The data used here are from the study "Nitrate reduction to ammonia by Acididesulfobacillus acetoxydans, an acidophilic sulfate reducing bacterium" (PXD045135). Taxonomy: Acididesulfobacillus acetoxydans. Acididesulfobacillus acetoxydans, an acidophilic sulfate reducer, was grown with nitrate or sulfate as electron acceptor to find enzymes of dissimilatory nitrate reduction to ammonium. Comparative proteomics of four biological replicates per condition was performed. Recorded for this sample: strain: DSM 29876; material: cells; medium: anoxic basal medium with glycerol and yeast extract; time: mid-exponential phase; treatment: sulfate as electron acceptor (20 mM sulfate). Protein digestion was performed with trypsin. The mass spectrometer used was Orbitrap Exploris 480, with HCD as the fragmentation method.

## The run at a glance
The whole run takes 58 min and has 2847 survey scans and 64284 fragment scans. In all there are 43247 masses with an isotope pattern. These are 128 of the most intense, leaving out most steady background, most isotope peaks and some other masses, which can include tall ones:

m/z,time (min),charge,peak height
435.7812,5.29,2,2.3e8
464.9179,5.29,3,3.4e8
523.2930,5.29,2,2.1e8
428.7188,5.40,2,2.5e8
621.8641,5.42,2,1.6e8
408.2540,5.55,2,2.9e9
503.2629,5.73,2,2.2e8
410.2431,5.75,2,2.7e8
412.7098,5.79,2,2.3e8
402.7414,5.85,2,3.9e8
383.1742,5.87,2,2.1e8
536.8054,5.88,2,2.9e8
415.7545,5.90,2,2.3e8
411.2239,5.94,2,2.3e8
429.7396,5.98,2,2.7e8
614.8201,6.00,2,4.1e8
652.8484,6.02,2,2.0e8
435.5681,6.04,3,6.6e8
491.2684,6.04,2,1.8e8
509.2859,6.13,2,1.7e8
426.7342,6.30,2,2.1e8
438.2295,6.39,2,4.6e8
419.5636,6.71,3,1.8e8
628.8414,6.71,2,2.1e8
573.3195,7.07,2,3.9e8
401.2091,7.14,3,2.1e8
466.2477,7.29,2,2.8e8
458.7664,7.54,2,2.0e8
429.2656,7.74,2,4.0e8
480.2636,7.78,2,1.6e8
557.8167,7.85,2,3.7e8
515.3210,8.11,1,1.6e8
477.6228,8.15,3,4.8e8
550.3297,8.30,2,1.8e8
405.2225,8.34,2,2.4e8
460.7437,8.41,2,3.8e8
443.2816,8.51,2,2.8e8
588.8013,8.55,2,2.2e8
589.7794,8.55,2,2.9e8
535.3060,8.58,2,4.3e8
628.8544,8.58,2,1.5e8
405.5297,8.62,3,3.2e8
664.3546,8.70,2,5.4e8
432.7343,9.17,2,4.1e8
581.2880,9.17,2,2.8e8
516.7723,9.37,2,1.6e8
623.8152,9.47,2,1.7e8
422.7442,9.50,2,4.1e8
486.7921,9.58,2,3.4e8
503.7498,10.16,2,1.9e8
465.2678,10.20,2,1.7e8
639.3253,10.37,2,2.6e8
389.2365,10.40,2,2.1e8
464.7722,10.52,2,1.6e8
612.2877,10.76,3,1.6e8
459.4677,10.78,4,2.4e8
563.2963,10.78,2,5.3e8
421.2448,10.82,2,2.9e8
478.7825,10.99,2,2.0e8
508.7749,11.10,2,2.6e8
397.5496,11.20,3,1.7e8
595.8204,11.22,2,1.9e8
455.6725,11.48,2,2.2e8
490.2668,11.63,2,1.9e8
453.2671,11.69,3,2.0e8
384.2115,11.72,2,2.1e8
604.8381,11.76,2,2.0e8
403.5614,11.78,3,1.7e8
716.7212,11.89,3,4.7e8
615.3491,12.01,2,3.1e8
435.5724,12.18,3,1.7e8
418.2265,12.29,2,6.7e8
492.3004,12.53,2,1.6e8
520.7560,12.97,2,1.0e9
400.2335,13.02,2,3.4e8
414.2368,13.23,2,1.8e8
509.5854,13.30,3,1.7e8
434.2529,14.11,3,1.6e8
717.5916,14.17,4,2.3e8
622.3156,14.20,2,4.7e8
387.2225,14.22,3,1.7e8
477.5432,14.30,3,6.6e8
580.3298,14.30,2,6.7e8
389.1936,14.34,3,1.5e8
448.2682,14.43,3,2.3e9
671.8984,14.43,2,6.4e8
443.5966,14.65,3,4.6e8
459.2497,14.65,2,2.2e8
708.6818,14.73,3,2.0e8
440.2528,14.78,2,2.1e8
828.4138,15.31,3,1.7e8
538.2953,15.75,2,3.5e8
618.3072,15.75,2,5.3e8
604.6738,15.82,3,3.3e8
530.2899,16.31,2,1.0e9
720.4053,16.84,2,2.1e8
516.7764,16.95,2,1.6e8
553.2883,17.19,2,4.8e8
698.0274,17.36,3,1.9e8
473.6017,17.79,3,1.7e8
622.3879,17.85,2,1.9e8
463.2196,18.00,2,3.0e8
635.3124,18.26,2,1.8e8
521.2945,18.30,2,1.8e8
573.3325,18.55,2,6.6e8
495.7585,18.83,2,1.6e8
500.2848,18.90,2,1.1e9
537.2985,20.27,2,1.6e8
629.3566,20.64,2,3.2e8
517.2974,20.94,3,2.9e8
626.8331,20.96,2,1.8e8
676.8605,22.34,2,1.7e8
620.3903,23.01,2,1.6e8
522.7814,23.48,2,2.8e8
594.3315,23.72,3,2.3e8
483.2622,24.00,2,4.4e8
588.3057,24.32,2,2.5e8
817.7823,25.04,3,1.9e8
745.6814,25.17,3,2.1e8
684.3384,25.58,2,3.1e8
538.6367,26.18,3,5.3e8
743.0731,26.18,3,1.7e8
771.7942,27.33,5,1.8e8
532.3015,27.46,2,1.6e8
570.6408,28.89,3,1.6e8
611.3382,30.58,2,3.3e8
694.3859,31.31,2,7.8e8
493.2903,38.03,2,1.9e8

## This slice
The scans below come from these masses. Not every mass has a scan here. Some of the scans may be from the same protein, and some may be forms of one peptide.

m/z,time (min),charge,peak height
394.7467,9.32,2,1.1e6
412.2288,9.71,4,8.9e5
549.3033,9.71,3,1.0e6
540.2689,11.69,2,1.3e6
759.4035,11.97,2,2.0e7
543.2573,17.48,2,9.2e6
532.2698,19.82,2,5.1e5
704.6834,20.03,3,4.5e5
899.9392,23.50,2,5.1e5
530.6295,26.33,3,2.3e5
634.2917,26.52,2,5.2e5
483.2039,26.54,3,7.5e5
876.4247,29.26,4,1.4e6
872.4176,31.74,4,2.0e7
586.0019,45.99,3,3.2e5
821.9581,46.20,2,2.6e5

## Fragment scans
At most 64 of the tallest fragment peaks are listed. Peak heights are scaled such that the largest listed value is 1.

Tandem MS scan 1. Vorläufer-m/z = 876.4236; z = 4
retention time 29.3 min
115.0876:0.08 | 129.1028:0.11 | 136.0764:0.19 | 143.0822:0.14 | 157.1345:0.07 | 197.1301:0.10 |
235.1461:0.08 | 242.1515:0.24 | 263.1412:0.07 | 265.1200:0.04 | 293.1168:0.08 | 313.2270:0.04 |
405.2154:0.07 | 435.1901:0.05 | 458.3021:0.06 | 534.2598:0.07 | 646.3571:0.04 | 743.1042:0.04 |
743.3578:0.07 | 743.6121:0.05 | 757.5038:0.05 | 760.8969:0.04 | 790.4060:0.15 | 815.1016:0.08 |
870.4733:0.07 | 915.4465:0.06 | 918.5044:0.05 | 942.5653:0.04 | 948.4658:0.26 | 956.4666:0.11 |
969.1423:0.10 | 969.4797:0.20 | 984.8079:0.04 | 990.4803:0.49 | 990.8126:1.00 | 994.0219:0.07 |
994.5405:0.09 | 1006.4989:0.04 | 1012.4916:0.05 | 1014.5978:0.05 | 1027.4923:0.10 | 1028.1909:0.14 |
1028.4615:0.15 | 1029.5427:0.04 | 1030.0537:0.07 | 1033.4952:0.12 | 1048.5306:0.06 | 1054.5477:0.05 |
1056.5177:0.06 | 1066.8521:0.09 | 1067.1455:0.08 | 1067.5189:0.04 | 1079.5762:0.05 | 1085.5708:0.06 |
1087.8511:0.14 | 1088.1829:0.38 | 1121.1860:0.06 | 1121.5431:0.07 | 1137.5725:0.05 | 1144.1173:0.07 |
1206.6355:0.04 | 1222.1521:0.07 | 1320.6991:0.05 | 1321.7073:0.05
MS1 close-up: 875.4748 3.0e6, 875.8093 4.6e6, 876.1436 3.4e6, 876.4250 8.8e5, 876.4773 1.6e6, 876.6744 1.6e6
Matched peaks:
115.09 → a(2)
136.08 → imm Y
143.08 → b(2)
242.15 → b(3)
405.22 → b(4)
534.26 → b(5)
646.36 → y(6)
760.90 → y(15)(2+)
790.41 → y(8)
918.50 → y(9)
948.47 → y(18)(2+)
990.48 → y(27)(3+)
990.81 → y(27)(3+) M+1
1033.50 → y(28)(3+)
1048.53 → y(20)(2+)
1087.85 → y(29)(3+)
1088.18 → y(29)(3+) M+1
Candidate peptides: {"AAVYEPEM[Oxidation]WDAKSLPYDTAEMGLKGSPTSVSR": "85%"}

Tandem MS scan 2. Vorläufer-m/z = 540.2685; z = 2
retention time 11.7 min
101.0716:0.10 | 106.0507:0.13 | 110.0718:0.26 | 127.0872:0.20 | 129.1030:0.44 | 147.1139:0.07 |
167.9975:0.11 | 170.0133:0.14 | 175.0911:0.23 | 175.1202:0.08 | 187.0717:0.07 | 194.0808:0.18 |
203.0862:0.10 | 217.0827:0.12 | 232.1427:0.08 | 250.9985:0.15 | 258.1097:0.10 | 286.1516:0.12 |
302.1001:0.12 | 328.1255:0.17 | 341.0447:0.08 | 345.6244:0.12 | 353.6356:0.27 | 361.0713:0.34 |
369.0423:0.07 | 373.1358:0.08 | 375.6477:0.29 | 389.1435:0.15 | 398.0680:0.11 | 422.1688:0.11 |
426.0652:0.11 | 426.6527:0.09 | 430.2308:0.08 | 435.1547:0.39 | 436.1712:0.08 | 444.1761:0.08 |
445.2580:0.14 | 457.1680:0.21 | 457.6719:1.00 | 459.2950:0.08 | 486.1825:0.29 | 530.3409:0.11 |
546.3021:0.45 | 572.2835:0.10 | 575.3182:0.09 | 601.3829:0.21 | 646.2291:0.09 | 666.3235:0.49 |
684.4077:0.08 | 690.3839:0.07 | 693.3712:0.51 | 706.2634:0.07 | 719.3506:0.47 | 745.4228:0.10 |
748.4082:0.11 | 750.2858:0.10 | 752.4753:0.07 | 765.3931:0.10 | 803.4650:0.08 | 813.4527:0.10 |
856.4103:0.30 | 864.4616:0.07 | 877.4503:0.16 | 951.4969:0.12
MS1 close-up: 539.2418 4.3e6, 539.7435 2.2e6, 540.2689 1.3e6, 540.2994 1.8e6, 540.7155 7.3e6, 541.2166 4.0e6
Matched peaks:
129.10 → y(1)-H2O
147.11 → y(1)
175.09 → a(2)
203.09 → b(2)
459.30 → y(5)
684.41 → y(8)-CH4SO
748.41 → y(8)
813.45 → y(9)-CH4SO
877.45 → y(9)
Candidate peptides: {"AMEM[Oxidation]AAAAGLK": "90%"}
Probable second peptide in the scan: KSVVPQLHGD/2 at m/z 540.30, with y(3) 328.13, y(6) 666.32, b(7) 752.48, y(7) 765.39, y(8) 864.46, y(9) 951.50

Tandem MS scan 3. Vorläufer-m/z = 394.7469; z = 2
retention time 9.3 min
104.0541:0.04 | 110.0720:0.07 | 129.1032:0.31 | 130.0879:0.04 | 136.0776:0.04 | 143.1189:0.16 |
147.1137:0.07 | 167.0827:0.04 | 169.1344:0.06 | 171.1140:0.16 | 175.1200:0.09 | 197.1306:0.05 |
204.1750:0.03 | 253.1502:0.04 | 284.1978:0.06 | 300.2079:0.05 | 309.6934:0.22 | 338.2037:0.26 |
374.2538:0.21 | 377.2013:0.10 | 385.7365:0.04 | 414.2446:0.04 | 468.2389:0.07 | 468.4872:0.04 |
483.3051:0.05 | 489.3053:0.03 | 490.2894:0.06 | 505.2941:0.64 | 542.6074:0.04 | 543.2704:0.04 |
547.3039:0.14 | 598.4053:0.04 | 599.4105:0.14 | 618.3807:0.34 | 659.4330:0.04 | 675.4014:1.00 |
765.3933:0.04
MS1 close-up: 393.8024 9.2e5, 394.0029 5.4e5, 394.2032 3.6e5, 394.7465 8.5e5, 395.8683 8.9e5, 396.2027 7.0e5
Matched peaks:
104.05 → imm M
129.10 → y(1)-H2O
130.09 → y(1)-NH3
143.12 → a(2)
147.11 → y(1)
171.11 → b(2)
253.15 → y(4)(2+)
284.20 → b(3)
309.69 → y(5)(2+)
338.20 → y(6)(2+)
374.25 → y(3)
505.29 → y(4)
618.38 → y(5)
675.40 → y(6)
Candidate peptides: {"LGLMARK": "98%"}

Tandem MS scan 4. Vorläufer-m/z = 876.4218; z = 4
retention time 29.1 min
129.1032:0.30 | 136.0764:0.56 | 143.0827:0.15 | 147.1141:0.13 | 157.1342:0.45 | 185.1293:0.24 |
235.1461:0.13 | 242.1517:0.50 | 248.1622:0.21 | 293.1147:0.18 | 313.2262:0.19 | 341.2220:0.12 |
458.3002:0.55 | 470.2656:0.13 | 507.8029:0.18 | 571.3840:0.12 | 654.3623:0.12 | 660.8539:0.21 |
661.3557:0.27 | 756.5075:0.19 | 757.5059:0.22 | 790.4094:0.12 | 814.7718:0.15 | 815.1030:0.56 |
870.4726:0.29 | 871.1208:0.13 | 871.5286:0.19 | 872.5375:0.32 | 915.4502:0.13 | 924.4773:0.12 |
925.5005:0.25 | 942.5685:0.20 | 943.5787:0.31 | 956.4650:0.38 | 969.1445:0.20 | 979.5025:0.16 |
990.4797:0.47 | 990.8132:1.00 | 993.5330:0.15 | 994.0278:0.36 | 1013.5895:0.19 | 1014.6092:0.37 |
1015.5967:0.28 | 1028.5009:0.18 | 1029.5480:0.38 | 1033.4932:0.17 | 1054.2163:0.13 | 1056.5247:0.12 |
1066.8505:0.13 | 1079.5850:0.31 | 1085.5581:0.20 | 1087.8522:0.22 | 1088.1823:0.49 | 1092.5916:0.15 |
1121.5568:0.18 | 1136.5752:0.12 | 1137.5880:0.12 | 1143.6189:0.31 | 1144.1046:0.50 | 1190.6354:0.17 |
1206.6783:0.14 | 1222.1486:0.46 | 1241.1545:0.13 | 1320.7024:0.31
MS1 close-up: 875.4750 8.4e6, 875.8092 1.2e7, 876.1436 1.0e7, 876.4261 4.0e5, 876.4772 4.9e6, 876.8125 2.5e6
Same precursor as scan 1 and at about the same time. A modification may sit on another residue here, which would move the fragments between the two sites. Recurring here: that scan's b(2), b(3), y(8), y(27)(3+), y(28)(3+) and y(29)(3+).
Matched peaks:
136.08 → imm Y
143.08 → b(2)
242.15 → b(3)
790.41 → y(8)
956.47 → y(18)(2+)
990.48 → y(27)(3+)
990.81 → y(27)(3+) M+1
1013.59 → y(10)-H2O
1033.49 → y(28)(3+)
1056.52 → y(20)(2+)
1087.85 → y(29)(3+)
1088.18 → y(29)(3+) M+1
Candidate peptides: {"AAVYEPEMWDAKSLPYDTAEM[Oxidation]GLKGSPTSVSR": "60%"}
Probable second peptide in the scan: AIGVEVAHGGSILDYEAADGKLPLTK/3 at m/z 875.47, with y(1) 147.11, b(2) 185.13, y(2) 248.16, b(4) 341.22, y(4) 458.30, b(5) 470.27, y(5) 571.38, y(7) 756.51, y(8) 871.53, y(9) 942.57

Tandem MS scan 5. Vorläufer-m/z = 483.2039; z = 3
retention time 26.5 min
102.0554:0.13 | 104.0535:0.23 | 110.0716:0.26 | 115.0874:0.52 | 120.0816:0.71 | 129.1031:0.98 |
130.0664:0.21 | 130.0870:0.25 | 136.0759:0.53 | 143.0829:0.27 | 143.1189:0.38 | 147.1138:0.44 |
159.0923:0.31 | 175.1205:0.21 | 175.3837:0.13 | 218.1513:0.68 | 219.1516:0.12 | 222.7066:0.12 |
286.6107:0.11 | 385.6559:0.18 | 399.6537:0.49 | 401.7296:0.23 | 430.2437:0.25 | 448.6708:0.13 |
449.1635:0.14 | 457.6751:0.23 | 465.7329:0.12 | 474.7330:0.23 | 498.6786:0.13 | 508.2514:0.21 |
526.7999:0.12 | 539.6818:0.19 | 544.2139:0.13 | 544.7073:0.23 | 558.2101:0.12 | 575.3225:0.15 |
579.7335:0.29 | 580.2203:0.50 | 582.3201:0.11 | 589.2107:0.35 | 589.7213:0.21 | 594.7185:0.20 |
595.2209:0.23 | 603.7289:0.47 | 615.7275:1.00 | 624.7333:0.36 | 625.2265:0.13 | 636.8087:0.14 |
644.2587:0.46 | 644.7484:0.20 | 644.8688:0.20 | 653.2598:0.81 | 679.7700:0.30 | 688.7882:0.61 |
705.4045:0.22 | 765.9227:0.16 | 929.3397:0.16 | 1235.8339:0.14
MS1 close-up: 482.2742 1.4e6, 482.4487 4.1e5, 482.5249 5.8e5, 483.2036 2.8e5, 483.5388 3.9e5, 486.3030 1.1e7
Matched peaks:
102.06 → imm E
104.05 → imm M
115.09 → a(2)
129.10 → y(1)-H2O
130.09 → y(1)-NH3
136.08 → imm Y
143.08 → b(2)
147.11 → y(1)
159.09 → imm W
218.15 → y(2)
448.67 → y(7)-H2O(2+)
449.16 → y(7)-NH3(2+)
457.68 → y(7)(2+)
594.72 → y(9)-H2O(2+)
595.22 → y(9)-NH3(2+)
603.73 → y(9)(2+)
644.26 → y(10)-H2O(2+)
644.75 → y(10)-NH3(2+)
653.26 → y(10)(2+)
679.77 → y(11)-H2O(2+)
688.79 → y(11)(2+)
929.34 → b(8)
Candidate peptides: {"AAVYEPEMWDAK and a calcium ion in place of two protons (+37.947 Da), position not fixed by the fragments": "90%"}

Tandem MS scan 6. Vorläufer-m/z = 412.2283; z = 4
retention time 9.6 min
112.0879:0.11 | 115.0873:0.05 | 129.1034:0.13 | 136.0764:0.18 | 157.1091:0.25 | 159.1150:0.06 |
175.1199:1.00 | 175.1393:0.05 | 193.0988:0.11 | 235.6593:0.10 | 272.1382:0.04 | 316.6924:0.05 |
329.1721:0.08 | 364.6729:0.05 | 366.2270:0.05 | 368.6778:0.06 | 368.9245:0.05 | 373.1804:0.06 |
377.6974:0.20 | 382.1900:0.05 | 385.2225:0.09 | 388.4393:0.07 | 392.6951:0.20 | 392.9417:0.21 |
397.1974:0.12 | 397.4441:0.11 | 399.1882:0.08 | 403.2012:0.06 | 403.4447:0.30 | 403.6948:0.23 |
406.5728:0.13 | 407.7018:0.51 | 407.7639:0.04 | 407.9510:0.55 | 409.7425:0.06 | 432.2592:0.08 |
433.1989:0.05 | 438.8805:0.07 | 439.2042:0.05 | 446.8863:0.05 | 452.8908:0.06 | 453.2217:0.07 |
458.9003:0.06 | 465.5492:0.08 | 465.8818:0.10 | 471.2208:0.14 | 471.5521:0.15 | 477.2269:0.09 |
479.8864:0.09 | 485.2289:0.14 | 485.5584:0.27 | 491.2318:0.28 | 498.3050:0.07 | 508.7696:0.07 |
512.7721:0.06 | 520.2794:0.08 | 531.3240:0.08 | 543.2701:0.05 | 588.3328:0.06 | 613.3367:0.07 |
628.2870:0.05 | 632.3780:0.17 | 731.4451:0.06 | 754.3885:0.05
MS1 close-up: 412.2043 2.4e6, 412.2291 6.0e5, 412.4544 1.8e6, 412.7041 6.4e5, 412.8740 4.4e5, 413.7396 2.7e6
Matched peaks:
112.09 → imm R-NH3
129.10 → y(1)-H2O
316.69 → y(5)(2+)
366.23 → y(6)(2+)
385.22 → b(3)
409.74 → y(7)(2+)
432.26 → y(3)
498.31 → b(4)
531.32 → y(4)
613.34 → b(5)
632.38 → y(5)
731.45 → y(6)
Candidate peptides: {"VREIDNTSVTVERK": "90%"}

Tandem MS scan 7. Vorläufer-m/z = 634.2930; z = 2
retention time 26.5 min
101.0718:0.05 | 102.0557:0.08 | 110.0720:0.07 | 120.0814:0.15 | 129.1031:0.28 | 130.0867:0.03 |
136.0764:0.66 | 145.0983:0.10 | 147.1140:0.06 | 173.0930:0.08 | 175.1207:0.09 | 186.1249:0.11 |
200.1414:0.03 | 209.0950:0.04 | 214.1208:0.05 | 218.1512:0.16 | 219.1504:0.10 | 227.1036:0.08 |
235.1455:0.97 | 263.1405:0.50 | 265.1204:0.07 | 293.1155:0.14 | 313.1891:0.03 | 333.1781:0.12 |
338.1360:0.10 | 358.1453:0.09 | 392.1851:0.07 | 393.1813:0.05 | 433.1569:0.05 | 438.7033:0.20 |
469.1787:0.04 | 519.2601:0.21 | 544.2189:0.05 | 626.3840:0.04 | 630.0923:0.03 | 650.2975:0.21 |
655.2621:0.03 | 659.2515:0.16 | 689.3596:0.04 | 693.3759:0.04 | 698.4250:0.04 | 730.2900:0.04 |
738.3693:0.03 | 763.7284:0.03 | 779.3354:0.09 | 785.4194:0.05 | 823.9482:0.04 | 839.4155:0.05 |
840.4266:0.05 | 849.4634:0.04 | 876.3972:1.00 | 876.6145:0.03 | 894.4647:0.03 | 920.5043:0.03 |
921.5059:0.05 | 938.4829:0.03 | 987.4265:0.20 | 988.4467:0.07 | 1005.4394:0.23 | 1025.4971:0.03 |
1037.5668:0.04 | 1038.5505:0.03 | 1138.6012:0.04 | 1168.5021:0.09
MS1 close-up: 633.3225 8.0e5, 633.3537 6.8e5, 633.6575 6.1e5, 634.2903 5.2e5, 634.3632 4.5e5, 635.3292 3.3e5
Matched peaks:
102.06 → imm E
129.10 → y(1)-H2O
130.09 → y(1)-NH3
136.08 → imm Y
147.11 → y(1)
200.14 → y(2)-H2O
209.10 → internal-EP-H2O
218.15 → y(2)
227.10 → internal-EP
235.15 → a(2)
263.14 → b(2)
265.12 → internal-YE-CO
293.12 → internal-YE
333.18 → y(3)
358.15 → internal-PEM
392.19 → b(3)
433.16 → internal-MWD
438.70 → y(7)(2+)
519.26 → y(4)
650.30 → y(5)
659.25 → internal-PEMWD
730.29 → internal-PEMWDA
779.34 → y(6)
876.40 → y(7)
987.43 → y(8)-H2O
1005.44 → y(8)
1168.50 → y(9)
Candidate peptides: {"VYEPEMWDAK": "99%"}

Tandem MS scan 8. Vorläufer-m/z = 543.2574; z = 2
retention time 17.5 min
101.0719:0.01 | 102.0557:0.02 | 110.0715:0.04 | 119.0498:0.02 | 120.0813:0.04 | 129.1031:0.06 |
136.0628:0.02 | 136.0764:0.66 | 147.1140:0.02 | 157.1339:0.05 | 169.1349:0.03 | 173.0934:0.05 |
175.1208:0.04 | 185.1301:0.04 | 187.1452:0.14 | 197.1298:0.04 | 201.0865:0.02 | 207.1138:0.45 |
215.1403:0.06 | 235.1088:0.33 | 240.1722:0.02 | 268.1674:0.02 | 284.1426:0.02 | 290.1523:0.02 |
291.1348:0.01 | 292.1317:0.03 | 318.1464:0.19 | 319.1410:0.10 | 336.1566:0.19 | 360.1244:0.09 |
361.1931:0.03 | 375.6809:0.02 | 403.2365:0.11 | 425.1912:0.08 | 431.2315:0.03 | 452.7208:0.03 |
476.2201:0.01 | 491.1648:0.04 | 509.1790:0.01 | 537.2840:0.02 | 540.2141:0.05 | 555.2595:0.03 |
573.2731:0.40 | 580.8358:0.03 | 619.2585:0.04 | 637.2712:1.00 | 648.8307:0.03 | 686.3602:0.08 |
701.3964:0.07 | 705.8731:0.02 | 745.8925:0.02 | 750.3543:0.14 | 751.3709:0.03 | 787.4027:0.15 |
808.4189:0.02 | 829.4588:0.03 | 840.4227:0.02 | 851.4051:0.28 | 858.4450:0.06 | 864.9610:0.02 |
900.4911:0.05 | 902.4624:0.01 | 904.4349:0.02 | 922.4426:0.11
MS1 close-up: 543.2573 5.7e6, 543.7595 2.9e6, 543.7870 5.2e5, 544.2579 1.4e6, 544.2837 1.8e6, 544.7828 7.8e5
Matched peaks:
129.10 → y(1)-H2O
136.08 → imm Y
147.11 → y(1)
173.09 → internal-AT
187.15 → internal-TL-CO
197.13 → internal-TL-H2O
207.11 → a(2)
215.14 → internal-TL
235.11 → b(2)
318.15 → b(3)-H2O
319.14 → y(5)(2+)
336.16 → b(3)
361.19 → y(3)-CH4SO
375.68 → y(6)(2+)
425.19 → y(3)
431.23 → b(4)-H2O
452.72 → y(8)-H2O(2+)
476.22 → y(4)-CH4SO
491.16 → internal-PDMM[Oxidation]
540.21 → y(4)
573.27 → y(5)-CH4SO
619.26 → y(5)-H2O
637.27 → y(5)
686.36 → y(6)-CH4SO
750.35 → y(6)
787.40 → y(7)-CH4SO
851.41 → y(7)
858.45 → y(8)-CH4SO
904.43 → y(8)-H2O
922.44 → y(8)
Candidate peptides: {"YATLPDMM[Oxidation]K": "55%", "YATLPDM[Oxidation]MK": "45%"}
Same sequence; the site is what is uncertain.

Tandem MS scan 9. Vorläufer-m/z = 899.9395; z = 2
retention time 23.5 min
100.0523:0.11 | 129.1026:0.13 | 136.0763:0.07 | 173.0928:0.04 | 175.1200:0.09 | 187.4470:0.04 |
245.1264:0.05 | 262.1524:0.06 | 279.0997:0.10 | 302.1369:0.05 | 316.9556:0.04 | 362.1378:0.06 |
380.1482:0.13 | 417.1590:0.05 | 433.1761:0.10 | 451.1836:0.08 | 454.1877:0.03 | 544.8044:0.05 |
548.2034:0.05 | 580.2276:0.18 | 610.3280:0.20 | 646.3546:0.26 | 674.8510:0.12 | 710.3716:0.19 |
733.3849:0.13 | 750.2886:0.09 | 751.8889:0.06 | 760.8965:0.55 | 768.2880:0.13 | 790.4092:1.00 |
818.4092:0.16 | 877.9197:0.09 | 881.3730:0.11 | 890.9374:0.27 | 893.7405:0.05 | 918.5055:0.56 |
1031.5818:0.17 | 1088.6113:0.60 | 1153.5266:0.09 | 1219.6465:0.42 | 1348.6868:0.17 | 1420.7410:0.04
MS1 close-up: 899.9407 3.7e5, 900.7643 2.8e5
Compared with scan 1, this peptide measures about 1703.80 Da lighter. Recurring here: that scan's y(6), y(8), y(9) and y(15)(2+).
Matched peaks:
136.08 → imm Y
173.09 → internal-TA
175.12 → y(1)
245.13 → y(2)-NH3
262.15 → y(2)
279.10 → b(2)
302.14 → internal-TAE
362.14 → b(3)-H2O
380.15 → b(3)
433.18 → b(4)-H2O
451.18 → b(4)
544.80 → y(11)(2+)
580.23 → b(5)
610.33 → y(12)(2+)
646.35 → y(6)
674.85 → y(13)(2+)
710.37 → y(14)(2+)
733.38 → y(7)
750.29 → b(7)-H2O
751.89 → y(15)-H2O(2+)
760.90 → y(15)(2+)
768.29 → b(7)
790.41 → y(8)
818.41 → y(16)(2+)
881.37 → b(8)
890.94 → precursor-H2O(2+)
918.51 → y(9)
1031.58 → y(10)
1088.61 → y(11)
1153.53 → b(11)
1219.65 → y(12)
1348.69 → y(13)
Candidate peptides: {"YDTAEMGLKGSPTSVSR": "99%"}

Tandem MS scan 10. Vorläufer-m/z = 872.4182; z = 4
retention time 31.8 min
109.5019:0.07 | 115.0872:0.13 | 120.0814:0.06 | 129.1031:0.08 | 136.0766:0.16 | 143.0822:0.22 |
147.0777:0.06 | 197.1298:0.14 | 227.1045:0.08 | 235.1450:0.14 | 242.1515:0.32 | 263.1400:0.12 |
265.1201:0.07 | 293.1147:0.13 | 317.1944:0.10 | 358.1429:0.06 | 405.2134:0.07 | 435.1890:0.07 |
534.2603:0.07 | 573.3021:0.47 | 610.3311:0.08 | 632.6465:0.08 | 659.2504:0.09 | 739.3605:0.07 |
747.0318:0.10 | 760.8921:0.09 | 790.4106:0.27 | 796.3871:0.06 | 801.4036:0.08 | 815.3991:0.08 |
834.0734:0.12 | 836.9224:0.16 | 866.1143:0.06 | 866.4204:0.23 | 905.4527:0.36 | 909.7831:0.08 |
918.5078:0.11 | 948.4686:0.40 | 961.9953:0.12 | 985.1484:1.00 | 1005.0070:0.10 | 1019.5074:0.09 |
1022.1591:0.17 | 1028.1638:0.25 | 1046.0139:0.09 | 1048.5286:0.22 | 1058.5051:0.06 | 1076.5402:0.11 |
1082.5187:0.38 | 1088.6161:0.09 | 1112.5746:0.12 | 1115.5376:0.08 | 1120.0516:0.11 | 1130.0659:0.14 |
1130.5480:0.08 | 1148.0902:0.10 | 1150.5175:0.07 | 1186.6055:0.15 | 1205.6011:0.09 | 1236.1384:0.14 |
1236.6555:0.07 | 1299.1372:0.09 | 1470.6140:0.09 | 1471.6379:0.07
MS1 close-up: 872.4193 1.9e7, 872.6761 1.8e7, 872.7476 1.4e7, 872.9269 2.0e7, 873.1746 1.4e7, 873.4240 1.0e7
Compared with scan 1, the neutral mass is about 16.02 Da lighter. Recurring here: scan 1's b(3), b(4), b(5), y(8), y(9), y(15)(2+), y(18)(2+) and y(20)(2+). Moved by the same mass, divided by the ion's charge: scan 1's y(27)(3+) to 985.15, y(28)(3+) to 1028.16, y(29)(3+) to 1082.52.
Matched peaks:
115.09 → a(2)
136.08 → imm Y
143.08 → b(2)
227.10 → internal-EP
235.15 → internal-VY-CO
242.15 → b(3)
263.14 → internal-VY
265.12 → internal-YE-CO
293.11 → internal-YE
358.14 → internal-PEM
405.21 → b(4)
534.26 → b(5)
610.33 → y(12)(2+)
632.65 → y(18)(3+)
659.25 → internal-PEMWD
760.89 → y(15)(2+)
790.41 → y(8)
796.39 → b(14)(2+)
909.78 → y(25)(3+)
918.51 → y(9)
948.47 → y(18)(2+)
985.15 → y(27)(3+)
1005.01 → y(19)(2+)
1028.16 → y(28)(3+)
1048.53 → y(20)(2+)
1082.52 → y(29)(3+)
1088.62 → y(11)
1112.57 → y(21)(2+)
1115.54 → y(30)(3+)
1148.09 → y(22)(2+)
1205.60 → y(23)(2+)
Candidate peptides: {"AAVYEPEMWDAKSLPYDTAEMGLKGSPTSVSR": "90%"}

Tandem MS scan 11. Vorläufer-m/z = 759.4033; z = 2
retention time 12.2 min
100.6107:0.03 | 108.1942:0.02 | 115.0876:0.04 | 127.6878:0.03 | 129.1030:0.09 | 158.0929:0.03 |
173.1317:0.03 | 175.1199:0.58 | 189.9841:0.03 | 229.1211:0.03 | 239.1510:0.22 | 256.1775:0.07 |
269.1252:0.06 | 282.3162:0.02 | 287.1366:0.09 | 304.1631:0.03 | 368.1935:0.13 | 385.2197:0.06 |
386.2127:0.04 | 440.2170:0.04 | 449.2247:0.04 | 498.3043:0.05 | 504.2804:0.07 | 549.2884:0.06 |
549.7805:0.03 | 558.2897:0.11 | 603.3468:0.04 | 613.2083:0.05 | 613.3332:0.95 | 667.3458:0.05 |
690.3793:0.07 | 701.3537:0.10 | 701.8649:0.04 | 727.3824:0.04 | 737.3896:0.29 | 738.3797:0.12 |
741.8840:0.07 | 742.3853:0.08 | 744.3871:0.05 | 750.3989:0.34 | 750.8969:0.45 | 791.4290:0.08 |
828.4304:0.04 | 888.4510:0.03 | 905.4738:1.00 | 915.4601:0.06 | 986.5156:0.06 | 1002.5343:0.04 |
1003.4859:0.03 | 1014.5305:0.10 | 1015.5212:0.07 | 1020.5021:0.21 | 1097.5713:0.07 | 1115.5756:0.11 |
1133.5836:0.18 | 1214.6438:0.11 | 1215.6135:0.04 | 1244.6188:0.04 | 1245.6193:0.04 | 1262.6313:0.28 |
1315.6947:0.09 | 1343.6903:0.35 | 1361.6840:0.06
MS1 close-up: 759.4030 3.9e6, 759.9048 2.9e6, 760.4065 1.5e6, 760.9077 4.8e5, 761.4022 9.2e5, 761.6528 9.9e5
Relative to scan 6, the neutral mass is about 128.09 Da lighter. Recurring here: scan 6's b(3), b(4) and b(5). Shifted by that mass: that scan's y(3) to 304.16 (y(2) here), y(5) to 504.28 (y(4) here), y(6) to 603.35 (y(5) here).
Matched peaks:
158.09 → y(1)-NH3
175.12 → y(1)
229.12 → internal-ID
239.15 → b(2)-NH3
256.18 → b(2)
287.14 → y(2)-NH3
304.16 → y(2)
368.19 → b(3)-NH3
385.22 → b(3)
449.22 → b(8)-H2O(2+)
498.30 → b(4)
504.28 → y(4)
549.29 → b(10)-H2O(2+)
549.78 → b(10)-NH3(2+)
558.29 → b(10)(2+)
603.35 → y(5)
613.33 → b(5)
690.38 → y(6)
701.35 → y(12)-NH3(2+)
727.38 → b(6)
750.40 → precursor-H2O(2+)
750.90 → precursor-NH3(2+)
791.43 → y(7)
828.43 → b(7)
888.45 → y(8)-NH3
905.47 → y(8)
915.46 → b(8)
1003.49 → y(9)-NH3
1014.53 → b(9)
1020.50 → y(9)
1097.57 → b(10)-H2O
1115.58 → b(10)
1133.58 → y(10)
1214.64 → b(11)
1244.62 → y(11)-H2O
1245.62 → y(11)-NH3
1262.63 → y(11)
1315.69 → a(12)
1343.69 → b(12)
Candidate peptides: {"VREIDNTSVTVER": "99%"}

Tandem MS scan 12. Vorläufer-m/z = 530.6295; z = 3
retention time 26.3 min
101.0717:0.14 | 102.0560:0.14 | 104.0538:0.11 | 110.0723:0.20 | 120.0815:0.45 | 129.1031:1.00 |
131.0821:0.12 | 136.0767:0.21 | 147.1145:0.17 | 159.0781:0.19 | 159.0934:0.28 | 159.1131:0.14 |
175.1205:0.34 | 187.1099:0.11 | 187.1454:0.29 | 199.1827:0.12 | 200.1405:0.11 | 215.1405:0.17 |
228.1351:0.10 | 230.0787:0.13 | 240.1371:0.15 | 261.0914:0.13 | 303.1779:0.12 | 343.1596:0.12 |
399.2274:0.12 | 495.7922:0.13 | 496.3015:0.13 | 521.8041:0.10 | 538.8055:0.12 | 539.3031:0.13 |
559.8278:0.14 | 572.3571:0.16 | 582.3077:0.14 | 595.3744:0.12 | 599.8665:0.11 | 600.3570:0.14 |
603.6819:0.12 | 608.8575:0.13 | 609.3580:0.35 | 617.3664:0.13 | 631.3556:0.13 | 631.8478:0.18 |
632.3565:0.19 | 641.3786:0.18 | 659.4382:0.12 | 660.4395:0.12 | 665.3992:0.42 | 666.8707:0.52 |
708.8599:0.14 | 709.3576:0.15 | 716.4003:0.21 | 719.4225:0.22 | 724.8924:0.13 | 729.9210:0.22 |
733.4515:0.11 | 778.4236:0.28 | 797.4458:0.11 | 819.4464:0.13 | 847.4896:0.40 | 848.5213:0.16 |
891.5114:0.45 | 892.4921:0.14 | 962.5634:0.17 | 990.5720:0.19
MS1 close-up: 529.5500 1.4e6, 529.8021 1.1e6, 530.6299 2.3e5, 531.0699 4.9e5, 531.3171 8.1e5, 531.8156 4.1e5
Matched peaks:
101.07 → imm Q
102.06 → imm E
120.08 → imm F
131.08 → a(2)
159.08 → b(2)
175.12 → y(1)
228.14 → internal-GGL
230.08 → internal-DGG
240.14 → b(3)-H2O
303.18 → y(2)
495.79 → y(8)(2+)
600.36 → y(11)-H2O(2+)
609.36 → y(11)(2+)
631.36 → y(5)
666.87 → y(12)(2+)
716.40 → y(13)(2+)
778.42 → y(6)
891.51 → y(7)
990.57 → y(8)
Candidate peptides: {"ASVDGGLVLFKAEQR": "99%"}

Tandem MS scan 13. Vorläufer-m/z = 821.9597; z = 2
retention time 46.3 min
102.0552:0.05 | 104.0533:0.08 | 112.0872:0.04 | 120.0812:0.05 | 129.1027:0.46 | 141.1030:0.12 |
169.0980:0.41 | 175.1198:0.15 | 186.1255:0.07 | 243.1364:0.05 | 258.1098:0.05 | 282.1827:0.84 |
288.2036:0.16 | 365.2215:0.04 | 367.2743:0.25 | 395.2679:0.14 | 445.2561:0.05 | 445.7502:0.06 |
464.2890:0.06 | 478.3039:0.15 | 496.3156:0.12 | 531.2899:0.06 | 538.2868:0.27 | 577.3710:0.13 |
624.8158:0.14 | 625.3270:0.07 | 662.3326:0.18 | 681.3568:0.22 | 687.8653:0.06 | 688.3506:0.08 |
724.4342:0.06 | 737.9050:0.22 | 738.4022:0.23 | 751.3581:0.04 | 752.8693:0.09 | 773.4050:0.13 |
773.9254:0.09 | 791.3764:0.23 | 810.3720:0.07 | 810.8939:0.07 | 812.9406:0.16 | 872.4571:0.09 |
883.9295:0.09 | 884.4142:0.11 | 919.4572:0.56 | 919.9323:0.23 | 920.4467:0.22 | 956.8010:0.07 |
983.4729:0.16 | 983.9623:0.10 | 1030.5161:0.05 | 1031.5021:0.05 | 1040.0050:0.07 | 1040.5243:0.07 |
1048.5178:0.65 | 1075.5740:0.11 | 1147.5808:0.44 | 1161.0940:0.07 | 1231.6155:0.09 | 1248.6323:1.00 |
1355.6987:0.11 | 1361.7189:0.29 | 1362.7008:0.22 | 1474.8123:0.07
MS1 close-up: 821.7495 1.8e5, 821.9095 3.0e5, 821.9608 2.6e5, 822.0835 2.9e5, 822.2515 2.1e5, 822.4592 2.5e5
Matched peaks:
102.06 → imm E
104.05 → imm M
112.09 → imm R-NH3
141.10 → a(2)
169.10 → b(2)
175.12 → y(1)
243.14 → internal-EL
282.18 → b(3)
288.20 → y(2)
367.27 → a(4)
395.27 → b(4)
478.30 → b(5)-H2O
496.32 → b(5)
531.29 → y(4)
577.37 → b(6)-H2O
624.82 → y(10)(2+)
662.33 → y(5)
681.36 → y(11)(2+)
724.43 → b(7)
737.91 → y(12)(2+)
738.40 → y(12)(2+) M+1
791.38 → y(6)
812.94 → precursor-H2O(2+)
919.46 → y(7)
1030.52 → y(8)-H2O
1031.50 → y(8)-NH3
1048.52 → y(8)
1147.58 → y(9)
1231.62 → y(10)-NH3
1248.63 → y(10)
1355.70 → b(12)
1361.72 → y(11)
1474.81 → y(12)
Candidate peptides: {"PALITVEKEMNELR": "90%"}

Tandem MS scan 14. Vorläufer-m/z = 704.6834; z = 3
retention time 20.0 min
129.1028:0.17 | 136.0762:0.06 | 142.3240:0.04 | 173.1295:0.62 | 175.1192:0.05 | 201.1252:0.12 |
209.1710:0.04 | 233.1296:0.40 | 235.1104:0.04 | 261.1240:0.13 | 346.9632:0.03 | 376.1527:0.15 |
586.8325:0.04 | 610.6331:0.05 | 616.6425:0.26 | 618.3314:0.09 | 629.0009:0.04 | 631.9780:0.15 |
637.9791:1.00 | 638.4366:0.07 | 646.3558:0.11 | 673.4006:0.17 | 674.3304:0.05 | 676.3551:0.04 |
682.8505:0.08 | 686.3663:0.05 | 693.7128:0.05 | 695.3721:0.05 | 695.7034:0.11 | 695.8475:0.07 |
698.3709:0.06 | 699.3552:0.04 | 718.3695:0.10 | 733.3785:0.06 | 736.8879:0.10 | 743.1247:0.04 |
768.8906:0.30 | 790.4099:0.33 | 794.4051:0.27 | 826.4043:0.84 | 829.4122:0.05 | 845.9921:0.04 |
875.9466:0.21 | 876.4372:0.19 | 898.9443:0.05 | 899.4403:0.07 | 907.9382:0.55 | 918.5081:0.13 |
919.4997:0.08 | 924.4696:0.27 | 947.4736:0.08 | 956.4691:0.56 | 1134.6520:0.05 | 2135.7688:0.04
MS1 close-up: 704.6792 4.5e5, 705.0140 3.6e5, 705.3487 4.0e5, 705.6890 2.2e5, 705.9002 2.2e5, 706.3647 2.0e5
Compared with scan 1, this peptide measures about 1390.64 Da lighter. Shared peaks include that scan's y(6), y(8) and y(9).
Matched peaks:
136.08 → imm Y
173.13 → a(2)
175.12 → y(1)
201.13 → b(2)
233.13 → internal-PY-CO
261.12 → internal-PY
376.15 → internal-PYD
618.33 → y(12)(2+)
637.98 → y(18)(3+)
646.36 → y(6)
674.33 → y(13)-NH3(2+)
682.85 → y(13)(2+)
686.37 → y(14)-CH4SO(2+)
718.37 → y(14)(2+)
733.38 → y(7)
768.89 → y(15)(2+)
790.41 → y(8)
794.41 → y(16)-CH4SO(2+)
826.40 → y(16)(2+)
898.94 → y(17)-H2O(2+)
899.44 → y(17)-NH3(2+)
907.94 → y(17)(2+)
918.51 → y(9)
924.47 → y(18)-CH4SO(2+)
947.47 → y(18)-H2O(2+)
956.47 → y(18)(2+)
Candidate peptides: {"SLPYDTAEM[Oxidation]GLKGSPTSVSR": "99%"}

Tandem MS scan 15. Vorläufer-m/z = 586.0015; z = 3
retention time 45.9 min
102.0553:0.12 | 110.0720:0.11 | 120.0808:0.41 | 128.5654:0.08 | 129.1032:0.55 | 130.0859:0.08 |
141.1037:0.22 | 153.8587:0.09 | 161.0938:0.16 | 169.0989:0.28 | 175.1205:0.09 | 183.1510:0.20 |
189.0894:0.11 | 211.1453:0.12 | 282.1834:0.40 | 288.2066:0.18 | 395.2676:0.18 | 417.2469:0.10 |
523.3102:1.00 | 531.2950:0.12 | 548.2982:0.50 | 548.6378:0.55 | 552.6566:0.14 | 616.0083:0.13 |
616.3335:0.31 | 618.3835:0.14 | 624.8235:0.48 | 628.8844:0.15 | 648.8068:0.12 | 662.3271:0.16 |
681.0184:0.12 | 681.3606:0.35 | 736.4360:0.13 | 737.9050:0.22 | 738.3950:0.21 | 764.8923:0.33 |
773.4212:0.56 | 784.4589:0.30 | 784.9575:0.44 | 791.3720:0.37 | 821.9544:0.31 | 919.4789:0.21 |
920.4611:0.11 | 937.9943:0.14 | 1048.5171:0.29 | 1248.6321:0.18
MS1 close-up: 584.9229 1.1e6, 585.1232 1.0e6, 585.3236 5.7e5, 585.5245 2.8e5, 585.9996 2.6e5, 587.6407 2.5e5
Compared with scan 13, this peptide measures about 113.08 Da heavier. The peaks in common include that scan's y(4), y(5), y(6), y(8), y(10), y(10)(2+), y(11)(2+) and y(12)(2+). Moved by the same mass: that scan's b(2) to 282.18 (b(3) here), b(3) to 395.27 (b(4) here).
Matched peaks:
102.06 → imm E
141.10 → internal-PA-CO
169.10 → internal-PA
175.12 → y(1)
183.15 → a(2)
211.15 → b(2)
282.18 → b(3)
288.21 → y(2)
395.27 → b(4)
417.25 → y(3)
531.30 → y(4)
624.82 → y(10)(2+)
662.33 → y(5)
681.36 → y(11)(2+)
737.91 → y(12)(2+)
773.42 → y(13)(2+)
791.37 → y(6)
821.95 → y(14)(2+)
919.48 → y(7)
1048.52 → y(8)
1248.63 → y(10)
Candidate peptides: {"LPALITVEKEMNELR": "90%"}

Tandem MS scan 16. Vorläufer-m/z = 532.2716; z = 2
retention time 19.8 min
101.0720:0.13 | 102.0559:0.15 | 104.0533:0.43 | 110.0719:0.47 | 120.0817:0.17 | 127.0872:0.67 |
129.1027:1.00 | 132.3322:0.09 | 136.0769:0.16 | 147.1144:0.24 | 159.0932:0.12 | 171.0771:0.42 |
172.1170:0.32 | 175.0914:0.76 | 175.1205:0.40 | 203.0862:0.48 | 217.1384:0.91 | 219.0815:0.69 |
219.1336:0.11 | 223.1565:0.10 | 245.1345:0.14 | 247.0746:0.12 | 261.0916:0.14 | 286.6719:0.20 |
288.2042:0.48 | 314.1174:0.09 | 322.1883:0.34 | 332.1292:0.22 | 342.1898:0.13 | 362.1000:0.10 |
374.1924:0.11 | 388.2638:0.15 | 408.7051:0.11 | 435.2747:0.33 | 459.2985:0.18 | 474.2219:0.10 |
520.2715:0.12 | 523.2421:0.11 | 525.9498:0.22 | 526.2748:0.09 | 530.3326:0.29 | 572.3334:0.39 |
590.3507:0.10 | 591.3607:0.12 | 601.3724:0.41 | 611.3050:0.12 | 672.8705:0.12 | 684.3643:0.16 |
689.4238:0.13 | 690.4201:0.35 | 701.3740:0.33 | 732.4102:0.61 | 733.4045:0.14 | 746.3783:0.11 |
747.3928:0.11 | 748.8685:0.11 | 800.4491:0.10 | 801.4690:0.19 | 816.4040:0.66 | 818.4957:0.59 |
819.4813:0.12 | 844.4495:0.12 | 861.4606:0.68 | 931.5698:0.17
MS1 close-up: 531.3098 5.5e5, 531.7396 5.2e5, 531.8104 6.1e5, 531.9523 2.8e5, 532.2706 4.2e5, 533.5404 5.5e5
Compared with scan 2, this peptide measures about 15.99 Da lighter. Recurring here: that scan's b(2), y(1) and y(5). Moved by the same mass: scan 2's y(8) to 732.41, y(9) to 861.46.
Matched peaks:
102.06 → imm E
104.05 → imm M
129.10 → y(1)-H2O
147.11 → y(1)
175.09 → a(2)
203.09 → b(2)
314.12 → b(3)-H2O
332.13 → b(3)
388.26 → y(4)
459.30 → y(5)
530.33 → y(6)
601.37 → y(7)
732.41 → y(8)
861.46 → y(9)
Candidate peptides: {"AMEMAAAAGLK": "99%"}

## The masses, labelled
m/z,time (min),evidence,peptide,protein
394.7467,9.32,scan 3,LGLMARK,L-serine deaminase (A0A8S0WQN3)
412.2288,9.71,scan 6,VREIDNTSVTVERK,Electron transfer flavoprotein small subunit (A0A8S0WZA0)
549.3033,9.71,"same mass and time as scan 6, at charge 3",VREIDNTSVTVERK,Electron transfer flavoprotein small subunit (A0A8S0WZA0)
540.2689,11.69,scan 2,AMEM[Oxidation]AAAAGLK,L-serine deaminase (A0A8S0WQN3)
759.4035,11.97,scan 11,VREIDNTSVTVER,Electron transfer flavoprotein small subunit (A0A8S0WZA0)
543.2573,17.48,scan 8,YATLPDMM[Oxidation]K (site uncertain),Electron transfer flavoprotein small subunit (A0A8S0WZA0)
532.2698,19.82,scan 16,AMEMAAAAGLK,L-serine deaminase (A0A8S0WQN3)
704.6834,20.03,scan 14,SLPYDTAEM[Oxidation]GLKGSPTSVSR,Electron transfer flavoprotein small subunit (A0A8S0WZA0)
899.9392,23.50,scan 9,YDTAEMGLKGSPTSVSR,Electron transfer flavoprotein small subunit (A0A8S0WZA0)
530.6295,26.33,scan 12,ASVDGGLVLFKAEQR,Pyridoxal 5'-phosphate synthase (A0A8S0WQF2)
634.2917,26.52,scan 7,VYEPEMWDAK,Electron transfer flavoprotein small subunit (A0A8S0WZA0)
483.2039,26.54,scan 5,"AAVYEPEMWDAK, carrying a calcium ion in place of two protons (+37.947 Da) at an undetermined site",Electron transfer flavoprotein small subunit (A0A8S0WZA0)
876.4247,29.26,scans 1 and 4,AAVYEPEM[Oxidation]WDAKSLPYDTAEMGLKGSPTSVSR,Electron transfer flavoprotein small subunit (A0A8S0WZA0)
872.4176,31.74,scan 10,AAVYEPEMWDAKSLPYDTAEMGLKGSPTSVSR,Electron transfer flavoprotein small subunit (A0A8S0WZA0)
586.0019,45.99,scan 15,LPALITVEKEMNELR,Electron transfer flavoprotein small subunit (A0A8S0WZA0)
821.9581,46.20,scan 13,PALITVEKEMNELR,Electron transfer flavoprotein small subunit (A0A8S0WZA0)

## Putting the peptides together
- Scans 1, 5, 6, 7, 8, 9, 10, 11, 13, 14 and 15: 10 peptides of Electron transfer flavoprotein small subunit (DEACI_2541, A0A8S0WZA0). These scans cover residues 150-163 and 175-230 of its 277 residues. Scan 4 may belong here too.
- Scans 2, 3 and 16: 2 peptides of L-serine deaminase (DEACI_0847, A0A8S0WQN3). These scans cover residues 28-34 and 81-91 of its 223 residues.